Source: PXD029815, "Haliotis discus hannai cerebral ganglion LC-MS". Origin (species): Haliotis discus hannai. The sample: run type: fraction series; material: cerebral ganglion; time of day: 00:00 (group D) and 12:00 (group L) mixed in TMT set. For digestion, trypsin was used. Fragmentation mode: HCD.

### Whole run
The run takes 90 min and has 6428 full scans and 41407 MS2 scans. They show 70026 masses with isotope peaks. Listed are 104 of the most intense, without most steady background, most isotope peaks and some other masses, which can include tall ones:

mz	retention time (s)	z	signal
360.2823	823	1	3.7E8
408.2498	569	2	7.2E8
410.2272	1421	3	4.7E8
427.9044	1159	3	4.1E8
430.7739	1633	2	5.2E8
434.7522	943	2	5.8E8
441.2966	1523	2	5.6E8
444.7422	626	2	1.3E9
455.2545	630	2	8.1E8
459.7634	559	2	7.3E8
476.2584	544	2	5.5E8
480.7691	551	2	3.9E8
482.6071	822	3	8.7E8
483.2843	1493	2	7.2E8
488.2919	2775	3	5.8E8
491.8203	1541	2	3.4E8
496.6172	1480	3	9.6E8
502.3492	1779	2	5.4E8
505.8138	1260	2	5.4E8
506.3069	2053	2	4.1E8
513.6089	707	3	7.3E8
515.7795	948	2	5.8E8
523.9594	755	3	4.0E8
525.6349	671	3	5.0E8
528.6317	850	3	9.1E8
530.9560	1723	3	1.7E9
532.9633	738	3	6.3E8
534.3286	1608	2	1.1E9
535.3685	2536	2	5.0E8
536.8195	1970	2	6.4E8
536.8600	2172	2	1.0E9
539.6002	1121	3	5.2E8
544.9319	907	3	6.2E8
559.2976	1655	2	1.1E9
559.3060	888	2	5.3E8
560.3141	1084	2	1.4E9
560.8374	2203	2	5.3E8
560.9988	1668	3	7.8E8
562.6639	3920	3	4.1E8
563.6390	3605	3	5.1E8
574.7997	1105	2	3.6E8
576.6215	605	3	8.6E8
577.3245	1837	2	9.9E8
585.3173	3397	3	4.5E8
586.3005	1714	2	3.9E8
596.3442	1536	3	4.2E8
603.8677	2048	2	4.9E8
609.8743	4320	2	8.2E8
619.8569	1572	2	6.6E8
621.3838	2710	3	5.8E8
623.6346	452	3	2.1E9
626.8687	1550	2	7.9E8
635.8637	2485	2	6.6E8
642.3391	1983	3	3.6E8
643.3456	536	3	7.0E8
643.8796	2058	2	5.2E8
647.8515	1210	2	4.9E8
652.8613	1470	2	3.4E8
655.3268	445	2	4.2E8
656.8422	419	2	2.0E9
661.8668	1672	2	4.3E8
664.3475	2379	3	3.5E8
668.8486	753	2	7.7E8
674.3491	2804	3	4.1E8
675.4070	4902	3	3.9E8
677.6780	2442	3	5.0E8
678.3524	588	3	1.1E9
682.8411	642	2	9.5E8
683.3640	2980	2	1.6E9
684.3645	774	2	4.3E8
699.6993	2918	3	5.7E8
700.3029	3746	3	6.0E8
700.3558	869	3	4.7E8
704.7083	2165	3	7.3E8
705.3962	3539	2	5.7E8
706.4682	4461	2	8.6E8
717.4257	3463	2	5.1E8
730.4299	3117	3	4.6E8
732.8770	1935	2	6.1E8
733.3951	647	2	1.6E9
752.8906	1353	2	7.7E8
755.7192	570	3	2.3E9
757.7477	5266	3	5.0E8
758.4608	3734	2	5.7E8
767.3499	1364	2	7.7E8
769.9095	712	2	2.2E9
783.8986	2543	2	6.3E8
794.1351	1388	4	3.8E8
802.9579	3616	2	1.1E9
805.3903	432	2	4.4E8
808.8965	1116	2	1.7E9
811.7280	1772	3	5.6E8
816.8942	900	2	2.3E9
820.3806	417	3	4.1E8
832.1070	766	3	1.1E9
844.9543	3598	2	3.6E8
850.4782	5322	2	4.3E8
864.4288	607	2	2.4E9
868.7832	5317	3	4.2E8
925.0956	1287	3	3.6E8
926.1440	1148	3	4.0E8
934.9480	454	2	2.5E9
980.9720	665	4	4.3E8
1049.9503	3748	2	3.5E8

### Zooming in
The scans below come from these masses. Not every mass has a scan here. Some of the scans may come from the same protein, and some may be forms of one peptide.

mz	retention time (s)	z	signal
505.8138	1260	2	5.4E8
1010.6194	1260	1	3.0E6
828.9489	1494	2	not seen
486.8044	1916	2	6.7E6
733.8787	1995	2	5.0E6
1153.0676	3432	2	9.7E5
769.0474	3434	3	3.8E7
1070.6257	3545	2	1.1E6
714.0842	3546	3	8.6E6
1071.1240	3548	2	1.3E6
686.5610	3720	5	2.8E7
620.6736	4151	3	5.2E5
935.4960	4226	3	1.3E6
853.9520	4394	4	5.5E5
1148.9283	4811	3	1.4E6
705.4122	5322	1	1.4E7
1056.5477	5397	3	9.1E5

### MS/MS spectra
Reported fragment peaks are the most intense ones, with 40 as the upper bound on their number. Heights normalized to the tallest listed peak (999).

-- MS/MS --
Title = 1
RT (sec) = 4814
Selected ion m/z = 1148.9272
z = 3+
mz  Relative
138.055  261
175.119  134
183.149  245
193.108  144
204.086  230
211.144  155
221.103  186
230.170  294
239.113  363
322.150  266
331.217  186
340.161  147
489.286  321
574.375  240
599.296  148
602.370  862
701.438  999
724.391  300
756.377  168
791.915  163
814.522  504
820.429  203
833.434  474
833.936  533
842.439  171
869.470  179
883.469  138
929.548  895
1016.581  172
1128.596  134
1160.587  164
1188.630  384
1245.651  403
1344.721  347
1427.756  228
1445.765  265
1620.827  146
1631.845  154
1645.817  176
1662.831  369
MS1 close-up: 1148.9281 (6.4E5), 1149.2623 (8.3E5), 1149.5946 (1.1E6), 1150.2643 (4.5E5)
Annotated peaks: y1 at 175.119; internal PI-CO at 183.149; internal PI at 211.144; internal TH-H2O at 221.103; whole tag at 230.170; internal TH at 239.113; y2 at 322.150; b1 at 331.217; internal THT at 340.161; b3 at 489.286; a4 at 574.375; b4 at 602.370; b5 at 701.438; y6 at 756.377; b14²⁺ at 791.915; b6 at 814.522; b15-H2O²⁺ at 833.434; b15-H2O²⁺ isotope at 833.936; b15²⁺ at 842.439; y7 at 869.470; b7 at 929.548; b8 at 1016.581; y10 at 1160.587; b10 at 1188.630; b11 at 1245.651; b12 at 1344.721; b13-H2O at 1427.756; b13 at 1445.765; y14 at 1662.831
Putative peptide: (+229.16)-TTGIVLDSGDGVTHTVPIYEGYALP(+15.99)HAIM(+15.99)R
Confidence: 50%
Alternative assignments: (+229.16)-TTGIVLDSGDGVTHTVPIYEGYALPH(+15.99)AIM(+15.99)R (20%); (+229.16)-TTGIVLDSGDGVTHTVPIYEGYALP(+15.99)H(+15.99)AIMR (5%); other (25%)
The fragments leave the site open.
From: Actin (Q6U1K1, Haliotis discus), if the peptide is right

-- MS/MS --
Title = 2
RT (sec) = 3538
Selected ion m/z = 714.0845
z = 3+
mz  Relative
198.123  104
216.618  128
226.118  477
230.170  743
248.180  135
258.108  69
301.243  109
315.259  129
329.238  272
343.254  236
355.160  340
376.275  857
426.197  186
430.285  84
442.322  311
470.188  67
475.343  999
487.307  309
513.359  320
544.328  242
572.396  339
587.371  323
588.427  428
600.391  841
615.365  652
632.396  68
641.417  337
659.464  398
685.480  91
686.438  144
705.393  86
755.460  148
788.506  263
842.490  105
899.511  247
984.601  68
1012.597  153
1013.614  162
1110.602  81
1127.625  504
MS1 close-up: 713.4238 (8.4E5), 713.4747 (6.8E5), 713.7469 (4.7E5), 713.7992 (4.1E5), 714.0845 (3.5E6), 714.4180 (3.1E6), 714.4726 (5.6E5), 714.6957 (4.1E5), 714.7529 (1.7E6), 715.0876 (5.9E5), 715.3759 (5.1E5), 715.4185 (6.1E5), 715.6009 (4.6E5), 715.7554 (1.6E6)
Annotated peaks: internal PQ-CO at 198.123; internal PQ at 226.118; whole tag at 230.170; internal QE at 258.108; a1 at 301.243; b1 at 329.238; internal PQE at 355.160; y1 at 376.275; internal PQEA at 426.197; b2 at 442.322; internal DPQE at 470.188; y2 at 475.343; b3 at 513.359; y3 at 588.427; b4 at 641.417; y4 at 659.464; b5 at 755.460; y5 at 788.506; b6 at 842.490; b7 at 899.511; a8 at 984.601; b8 at 1012.597; y7 at 1013.614; b9-NH3 at 1110.602; b9 at 1127.625
Putative peptide: (+229.16)-VLAQNSGLDPQEAIVK(+229.16)
Confidence: 99%
From: Chaperonin containing T-complex polypeptide subunit zeta (H9AWU2, Haliotis discus)

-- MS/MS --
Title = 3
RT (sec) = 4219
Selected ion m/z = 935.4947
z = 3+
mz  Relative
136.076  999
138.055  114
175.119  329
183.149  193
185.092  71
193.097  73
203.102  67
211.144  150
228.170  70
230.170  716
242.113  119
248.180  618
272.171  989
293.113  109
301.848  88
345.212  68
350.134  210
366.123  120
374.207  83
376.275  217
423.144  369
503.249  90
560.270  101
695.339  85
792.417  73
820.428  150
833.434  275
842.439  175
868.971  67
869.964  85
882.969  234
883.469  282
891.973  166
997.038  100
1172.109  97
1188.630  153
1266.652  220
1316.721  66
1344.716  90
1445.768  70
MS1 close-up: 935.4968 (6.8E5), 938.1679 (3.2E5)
Annotated peaks: immonium Y at 136.076; y2-H2O at 211.144; whole tag at 230.170; internal YEG at 350.134; internal PIY at 374.207; internal PIYE at 503.249; internal PIYEG at 560.270; b15-H2O²⁺ at 833.434; b15²⁺ at 842.439; b16-H2O²⁺ at 882.969; b16-H2O²⁺ isotope at 883.469; b16²⁺ at 891.973; b18²⁺ at 997.038; b10 at 1188.630; a12 at 1316.721; b12 at 1344.716; b13 at 1445.768
Putative peptide: (+229.16)-TTGIVLDSGDGVTHTVPIYEGYALP
Confidence: 65%
Alternative assignments: other (35%)
From: Actin (Q6U1K1, Haliotis discus), if the peptide is right

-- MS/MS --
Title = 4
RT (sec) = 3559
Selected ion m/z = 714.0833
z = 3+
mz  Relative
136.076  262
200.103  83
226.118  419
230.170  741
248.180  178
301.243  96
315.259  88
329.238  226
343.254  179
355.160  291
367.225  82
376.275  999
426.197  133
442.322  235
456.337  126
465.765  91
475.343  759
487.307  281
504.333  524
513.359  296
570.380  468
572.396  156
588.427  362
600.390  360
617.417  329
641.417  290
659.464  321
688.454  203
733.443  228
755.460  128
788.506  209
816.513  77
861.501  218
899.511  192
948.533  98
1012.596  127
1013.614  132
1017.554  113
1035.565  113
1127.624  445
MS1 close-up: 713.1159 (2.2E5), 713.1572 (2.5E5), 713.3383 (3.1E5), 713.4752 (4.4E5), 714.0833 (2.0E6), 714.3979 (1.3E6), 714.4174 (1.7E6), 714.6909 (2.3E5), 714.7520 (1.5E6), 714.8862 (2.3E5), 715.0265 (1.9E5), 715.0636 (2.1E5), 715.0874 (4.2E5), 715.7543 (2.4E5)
Same precursor as scan 2 and at about the same time. The peaks in common include scan 2's b8, b9, y1, y2, y3, y4, y5 and y7.
Annotated peaks: internal AQ at 200.103; internal PQ at 226.118; whole tag at 230.170; a1 at 301.243; b1 at 329.238; internal PQE at 355.160; y1 at 376.275; internal PQEA at 426.197; b2 at 442.322; y2 at 475.343; b3 at 513.359; y3 at 588.427; b4 at 641.417; y4 at 659.464; b5 at 755.460; y5 at 788.506; b7 at 899.511; b8 at 1012.596; y7 at 1013.614; b9 at 1127.624
Putative peptide: (+229.16)-VLAQNSGLDPQEAIVK(+229.16)
Confidence: 99%
From: Chaperonin containing T-complex polypeptide subunit zeta (H9AWU2, Haliotis discus)

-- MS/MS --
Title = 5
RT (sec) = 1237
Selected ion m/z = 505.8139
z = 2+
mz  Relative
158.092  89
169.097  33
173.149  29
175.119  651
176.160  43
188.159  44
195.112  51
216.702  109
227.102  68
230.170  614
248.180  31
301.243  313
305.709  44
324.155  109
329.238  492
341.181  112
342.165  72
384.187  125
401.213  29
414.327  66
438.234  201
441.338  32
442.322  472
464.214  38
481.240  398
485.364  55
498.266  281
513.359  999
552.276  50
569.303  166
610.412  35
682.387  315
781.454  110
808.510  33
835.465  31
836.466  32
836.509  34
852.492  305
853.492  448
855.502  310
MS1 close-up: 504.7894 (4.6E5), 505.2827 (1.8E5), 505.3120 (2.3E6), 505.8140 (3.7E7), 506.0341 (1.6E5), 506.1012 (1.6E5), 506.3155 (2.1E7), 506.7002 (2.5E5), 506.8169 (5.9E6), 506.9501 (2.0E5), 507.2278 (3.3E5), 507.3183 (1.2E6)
Annotated peaks: y1-NH3 at 158.092; internal AP at 169.097; y1 at 175.119; internal PP at 195.112; internal PE at 227.102; whole tag at 230.170; a1 at 301.243; internal PPE at 324.155; b1 at 329.238; y3-NH3 at 384.187; y3 at 401.213; a2 at 414.327; b2 at 442.322; y4-NH3 at 481.240; a3 at 485.364; y4 at 498.266; b3 at 513.359; y5-NH3 at 552.276; y5 at 569.303; b4 at 610.412; y6 at 682.387; a6 at 808.510; b6 at 836.509
Putative peptide: (+229.16)-VIAPPER
Confidence: 95%
From: Actin (Q6U1K1, Haliotis discus)

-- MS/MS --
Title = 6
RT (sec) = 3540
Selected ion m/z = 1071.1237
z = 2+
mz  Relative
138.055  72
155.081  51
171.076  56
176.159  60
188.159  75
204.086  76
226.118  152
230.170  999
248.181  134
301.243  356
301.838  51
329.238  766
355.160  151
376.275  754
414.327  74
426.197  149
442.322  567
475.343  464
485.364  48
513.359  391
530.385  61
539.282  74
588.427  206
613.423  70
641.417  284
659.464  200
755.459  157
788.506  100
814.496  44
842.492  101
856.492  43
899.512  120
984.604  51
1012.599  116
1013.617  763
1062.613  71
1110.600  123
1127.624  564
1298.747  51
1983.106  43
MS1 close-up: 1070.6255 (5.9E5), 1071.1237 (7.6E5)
Annotated peaks: internal PQ at 226.118; whole tag at 230.170; a1 at 301.243; b1 at 329.238; internal PQE at 355.160; y1 at 376.275; a2 at 414.327; internal PQEA at 426.197; b2 at 442.322; y2 at 475.343; a3 at 485.364; b3 at 513.359; internal PQEAI at 539.282; y3 at 588.427; a4 at 613.423; b4 at 641.417; y4 at 659.464; b5 at 755.459; y5 at 788.506; a6 at 814.496; b6 at 842.492; b7 at 899.512; a8 at 984.604; b8 at 1012.599; y7 at 1013.617; b9-NH3 at 1110.600; b9 at 1127.624; y10 at 1298.747
Putative peptide: (+229.16)-VLAQNSGLDPQEAIVK(+229.16) at M+1
Confidence: 99%
From: Chaperonin containing T-complex polypeptide subunit zeta (H9AWU2, Haliotis discus)

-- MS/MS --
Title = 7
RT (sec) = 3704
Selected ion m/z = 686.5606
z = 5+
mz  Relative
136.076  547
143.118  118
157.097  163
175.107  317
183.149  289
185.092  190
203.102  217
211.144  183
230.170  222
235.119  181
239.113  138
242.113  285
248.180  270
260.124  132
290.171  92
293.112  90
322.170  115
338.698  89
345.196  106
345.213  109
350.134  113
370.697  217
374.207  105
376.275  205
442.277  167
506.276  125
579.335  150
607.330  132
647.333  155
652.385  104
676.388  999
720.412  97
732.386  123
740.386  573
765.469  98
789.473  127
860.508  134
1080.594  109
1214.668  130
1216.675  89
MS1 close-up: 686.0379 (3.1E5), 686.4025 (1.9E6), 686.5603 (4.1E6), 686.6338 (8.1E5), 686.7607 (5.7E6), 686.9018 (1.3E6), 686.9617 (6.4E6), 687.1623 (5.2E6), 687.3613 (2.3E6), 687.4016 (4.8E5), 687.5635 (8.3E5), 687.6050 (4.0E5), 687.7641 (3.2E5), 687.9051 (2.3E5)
Annotated peaks: immonium Y at 136.076; whole tag at 230.170; y5-CH4SO²⁺ at 290.171; y5²⁺ at 322.170; y6-CH4SO²⁺ at 338.698; internal YEG at 350.134; y6²⁺ at 370.697; internal PIY at 374.207; y4-CH4SO at 442.277; y4 at 506.276; y5-CH4SO at 579.335; y6-CH4SO at 676.388; y6 at 740.386; y7-CH4SO at 789.473; y8-CH4SO at 860.508; y10-CH4SO at 1080.594
Putative peptide: (+229.16)-TTGIVLDSGDGVTHTVPIYEGYALPHAIM(+15.99)R
Confidence: 60%
Alternative assignments: other (40%)
From: Actin (Q6U1K1, Haliotis discus), if the peptide is right

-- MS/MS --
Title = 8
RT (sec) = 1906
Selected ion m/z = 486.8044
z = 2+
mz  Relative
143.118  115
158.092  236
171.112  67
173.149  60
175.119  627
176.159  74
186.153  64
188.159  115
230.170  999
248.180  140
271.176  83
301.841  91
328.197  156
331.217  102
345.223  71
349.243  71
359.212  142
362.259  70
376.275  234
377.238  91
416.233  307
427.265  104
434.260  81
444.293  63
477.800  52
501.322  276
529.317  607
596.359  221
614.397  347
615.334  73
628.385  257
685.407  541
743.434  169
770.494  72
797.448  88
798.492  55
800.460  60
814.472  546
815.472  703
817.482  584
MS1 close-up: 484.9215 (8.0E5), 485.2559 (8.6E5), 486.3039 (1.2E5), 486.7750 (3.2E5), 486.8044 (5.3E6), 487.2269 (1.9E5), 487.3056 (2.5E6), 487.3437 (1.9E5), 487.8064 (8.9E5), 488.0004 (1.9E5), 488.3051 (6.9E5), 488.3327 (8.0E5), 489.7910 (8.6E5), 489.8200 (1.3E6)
Annotated peaks: internal GI-CO at 143.118; y1-NH3 at 158.092; internal GI at 171.112; y1 at 175.119; whole tag at 230.170; y2-NH3 at 271.176; y3-NH3 at 328.197; a1 at 331.217; y3 at 345.223; b1 at 359.212; b2 at 416.233; y4-NH3 at 427.265; y4 at 444.293; prec-H2O²⁺ at 477.800; a3 at 501.322; b3 at 529.317; y6 at 614.397; b4 at 628.385; b5 at 685.407; a6 at 770.494; b6 at 798.492
Putative peptide: (+229.16)-EGIVGLR
Confidence: 99%
From: Chaperonin containing T-complex polypeptide subunit zeta (H9AWU2, Haliotis discus)

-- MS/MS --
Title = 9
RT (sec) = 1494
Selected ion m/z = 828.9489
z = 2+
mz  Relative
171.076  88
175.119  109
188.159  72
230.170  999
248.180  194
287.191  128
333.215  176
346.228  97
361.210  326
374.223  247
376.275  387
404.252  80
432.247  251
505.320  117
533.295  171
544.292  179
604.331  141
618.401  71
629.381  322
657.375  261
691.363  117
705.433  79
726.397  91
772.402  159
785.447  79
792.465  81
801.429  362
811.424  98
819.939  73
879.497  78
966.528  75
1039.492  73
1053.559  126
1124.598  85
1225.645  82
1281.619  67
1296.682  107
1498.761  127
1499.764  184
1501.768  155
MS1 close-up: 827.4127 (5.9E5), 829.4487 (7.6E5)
Annotated peaks: whole tag at 230.170; y1 at 376.275; y2 at 505.320; y3 at 618.401; b5 at 691.363; y4 at 705.433; y5 at 792.465; b7-CH4SO at 801.429; prec-H2O²⁺ at 819.939; y6 at 879.497; y7 at 966.528; b9 at 1039.492; b11 at 1281.619
Putative peptide: (+229.16)-M(+15.99)ATAASSSSLEK(+229.16)
Confidence: 99%
From: Actin (Q6U1K1, Haliotis discus)

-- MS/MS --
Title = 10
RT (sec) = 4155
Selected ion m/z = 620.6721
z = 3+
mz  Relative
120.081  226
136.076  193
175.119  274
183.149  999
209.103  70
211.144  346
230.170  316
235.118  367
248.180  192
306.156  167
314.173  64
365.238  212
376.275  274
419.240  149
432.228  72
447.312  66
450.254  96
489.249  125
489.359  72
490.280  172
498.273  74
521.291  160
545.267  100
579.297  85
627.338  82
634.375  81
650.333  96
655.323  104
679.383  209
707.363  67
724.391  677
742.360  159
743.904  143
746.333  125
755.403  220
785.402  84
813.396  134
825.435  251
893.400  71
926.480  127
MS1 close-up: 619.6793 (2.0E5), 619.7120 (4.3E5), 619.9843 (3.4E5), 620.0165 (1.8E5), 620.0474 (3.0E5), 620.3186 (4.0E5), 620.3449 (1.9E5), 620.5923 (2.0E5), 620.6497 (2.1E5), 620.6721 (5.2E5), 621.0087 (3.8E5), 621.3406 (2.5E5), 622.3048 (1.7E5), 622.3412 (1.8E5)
Annotated peaks: immonium Y at 136.076; y1 at 175.119; whole tag at 230.170; y2 at 306.156; y5²⁺ at 314.173; y3 at 419.240; y4 at 490.280; y5 at 627.338; y6-NH3 at 707.363; y6 at 724.391
Putative peptide: (+229.16)-PIYEGYALPHAIMR
Confidence: 90%
From: Actin (Q6U1K1, Haliotis discus)

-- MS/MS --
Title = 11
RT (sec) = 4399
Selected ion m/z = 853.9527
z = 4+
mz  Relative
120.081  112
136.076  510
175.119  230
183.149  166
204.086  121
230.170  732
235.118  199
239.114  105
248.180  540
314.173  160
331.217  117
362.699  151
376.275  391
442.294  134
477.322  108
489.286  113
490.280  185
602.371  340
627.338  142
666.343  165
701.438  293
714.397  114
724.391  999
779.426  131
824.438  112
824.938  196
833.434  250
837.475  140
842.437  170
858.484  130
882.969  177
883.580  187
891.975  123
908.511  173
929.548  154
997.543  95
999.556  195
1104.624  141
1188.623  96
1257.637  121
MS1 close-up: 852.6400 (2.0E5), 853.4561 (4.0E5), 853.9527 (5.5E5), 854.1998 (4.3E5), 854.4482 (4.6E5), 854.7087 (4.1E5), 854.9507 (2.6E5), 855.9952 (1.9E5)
Against scan 10, the neutral mass is about 1552.79 Da heavier. Recurring here: that scan's y1, y4, y5, y5²⁺ and y6.
Annotated peaks: immonium Y at 136.076; y1 at 175.119; whole tag at 230.170; internal PH at 235.118; internal TH at 239.114; y5²⁺ at 314.173; b1 at 331.217; y6²⁺ at 362.699; b3 at 489.286; y4 at 490.280; b4 at 602.371; y5 at 627.338; b5 at 701.438; y6 at 724.391; b15-H2O²⁺ at 833.434; y7 at 837.475; b15²⁺ at 842.437; b16-H2O²⁺ at 882.969; b16²⁺ at 891.975; y8 at 908.511; b7 at 929.548; b10 at 1188.623; y11 at 1257.637
Putative peptide: (+229.16)-TTGIVLDSGDGVTHTVPIYEGYALPHAIMR
Confidence: 99%
From: Actin (Q6U1K1, Haliotis discus)

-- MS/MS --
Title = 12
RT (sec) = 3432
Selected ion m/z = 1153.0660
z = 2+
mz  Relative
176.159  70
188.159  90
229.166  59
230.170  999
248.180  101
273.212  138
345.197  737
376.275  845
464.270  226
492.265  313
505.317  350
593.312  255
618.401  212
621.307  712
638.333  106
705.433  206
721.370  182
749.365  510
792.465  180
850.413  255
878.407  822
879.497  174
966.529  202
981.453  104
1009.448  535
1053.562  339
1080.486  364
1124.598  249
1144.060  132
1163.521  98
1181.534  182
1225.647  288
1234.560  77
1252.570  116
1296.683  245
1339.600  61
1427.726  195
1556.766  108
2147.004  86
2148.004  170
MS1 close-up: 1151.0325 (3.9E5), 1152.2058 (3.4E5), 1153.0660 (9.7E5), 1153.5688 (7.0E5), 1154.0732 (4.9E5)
Compared with scan 9, the neutral mass is about 648.23 Da heavier. Shared peaks include that scan's y1, y2, y3, y4, y5, y6 and y7. Shifted by that mass: scan 9's b5 to 1339.600 (b10 here).
Annotated peaks: whole tag at 230.170; b1 at 345.197; y1 at 376.275; a2 at 464.270; b2 at 492.265; y2 at 505.317; a3 at 593.312; y3 at 618.401; b3 at 621.307; y4 at 705.433; a4 at 721.370; b4 at 749.365; y5 at 792.465; a5 at 850.413; b5 at 878.407; y6 at 879.497; y7 at 966.529; prec-H2O²⁺ at 1144.060; b10 at 1339.600; y12 at 1427.726; y13 at 1556.766
Putative peptide: (+229.16)-DFEQEM(+15.99)ATAASSSSLEK(+229.16)
Confidence: 99%
From: Actin (Q6U1K1, Haliotis discus)

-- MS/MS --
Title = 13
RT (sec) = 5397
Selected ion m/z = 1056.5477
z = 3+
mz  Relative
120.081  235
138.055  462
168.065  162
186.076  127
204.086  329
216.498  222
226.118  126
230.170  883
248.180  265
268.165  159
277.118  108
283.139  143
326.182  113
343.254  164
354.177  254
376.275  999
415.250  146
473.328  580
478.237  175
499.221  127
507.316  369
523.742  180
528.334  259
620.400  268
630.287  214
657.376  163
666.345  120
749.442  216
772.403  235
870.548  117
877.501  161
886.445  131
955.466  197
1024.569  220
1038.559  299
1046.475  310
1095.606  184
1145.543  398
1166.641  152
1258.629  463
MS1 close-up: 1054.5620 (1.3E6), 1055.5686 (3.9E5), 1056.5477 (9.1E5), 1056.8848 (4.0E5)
Annotated peaks: immonium F at 120.081; internal PGA at 226.118; whole tag at 230.170; internal LPG at 268.165; internal FE at 277.118; internal PGAG at 283.139; internal PGAGA at 354.177; y1 at 376.275; b2 at 415.250; y2 at 507.316; b3 at 528.334; y3 at 620.400; b4 at 657.376; y4 at 749.442; b5 at 772.403; y5 at 877.501; b6 at 886.445; y6 at 1024.569; b7 at 1046.475; y7 at 1095.606; b8 at 1145.543; y8 at 1166.641; b9 at 1258.629
Putative peptide: (+229.16)-NAIEDNC(+57.02)VLPGAGAFEIAAFQELMK(+229.16) at M+1
Confidence: 99%
From: Chaperonin containing T-complex polypeptide subunit zeta (H9AWU2, Haliotis discus)

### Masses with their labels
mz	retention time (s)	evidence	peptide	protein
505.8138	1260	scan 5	(+229.16)-VIAPPER	Actin (Q6U1K1)
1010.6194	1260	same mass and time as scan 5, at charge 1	(+229.16)-VIAPPER	Actin (Q6U1K1)
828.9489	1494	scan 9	(+229.16)-M(+15.99)ATAASSSSLEK(+229.16)	Actin (Q6U1K1)
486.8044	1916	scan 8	(+229.16)-EGIVGLR	Chaperonin containing T-complex polypeptide subunit zeta (H9AWU2)
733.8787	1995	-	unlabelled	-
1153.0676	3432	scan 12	(+229.16)-DFEQEM(+15.99)ATAASSSSLEK(+229.16)	Actin (Q6U1K1)
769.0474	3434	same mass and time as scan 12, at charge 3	(+229.16)-DFEQEM(+15.99)ATAASSSSLEK(+229.16)	Actin (Q6U1K1)
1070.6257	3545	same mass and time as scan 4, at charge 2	(+229.16)-VLAQNSGLDPQEAIVK(+229.16)	Chaperonin containing T-complex polypeptide subunit zeta (H9AWU2)
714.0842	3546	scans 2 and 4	(+229.16)-VLAQNSGLDPQEAIVK(+229.16)	Chaperonin containing T-complex polypeptide subunit zeta (H9AWU2)
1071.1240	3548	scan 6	(+229.16)-VLAQNSGLDPQEAIVK(+229.16) at M+1	Chaperonin containing T-complex polypeptide subunit zeta (H9AWU2)
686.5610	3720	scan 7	(+229.16)-TTGIVLDSGDGVTHTVPIYEGYALPHAIM(+15.99)R (uncertain)	Actin (Q6U1K1), if the peptide is right
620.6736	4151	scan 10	(+229.16)-PIYEGYALPHAIMR	Actin (Q6U1K1)
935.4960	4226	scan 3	(+229.16)-TTGIVLDSGDGVTHTVPIYEGYALP (uncertain)	Actin (Q6U1K1), if the peptide is right
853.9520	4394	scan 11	(+229.16)-TTGIVLDSGDGVTHTVPIYEGYALPHAIMR	Actin (Q6U1K1)
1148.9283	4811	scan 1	(+229.16)-TTGIVLDSGDGVTHTVPIYEGYALP(+15.99)HAIM(+15.99)R (only a guess)	Actin (Q6U1K1), if the peptide is right
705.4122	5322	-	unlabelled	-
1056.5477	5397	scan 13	(+229.16)-NAIEDNC(+57.02)VLPGAGAFEIAAFQELMK(+229.16) at M+1	Chaperonin containing T-complex polypeptide subunit zeta (H9AWU2)

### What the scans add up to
- Scans 2, 4, 6, 8 and 13: 3 peptides of Chaperonin containing T-complex polypeptide subunit zeta (H9AWU2, Haliotis discus). These scans cover residues 308-314, 400-424 and 450-465 of its 532 residues.
- Scans 5, 9, 10, 11 and 12: 5 peptides of Actin (Q6U1K1, Haliotis discus). These scans cover residues 149-178, 223-239 and 330-336 of its 376 residues. Scans 1, 3 and 7 may belong here too.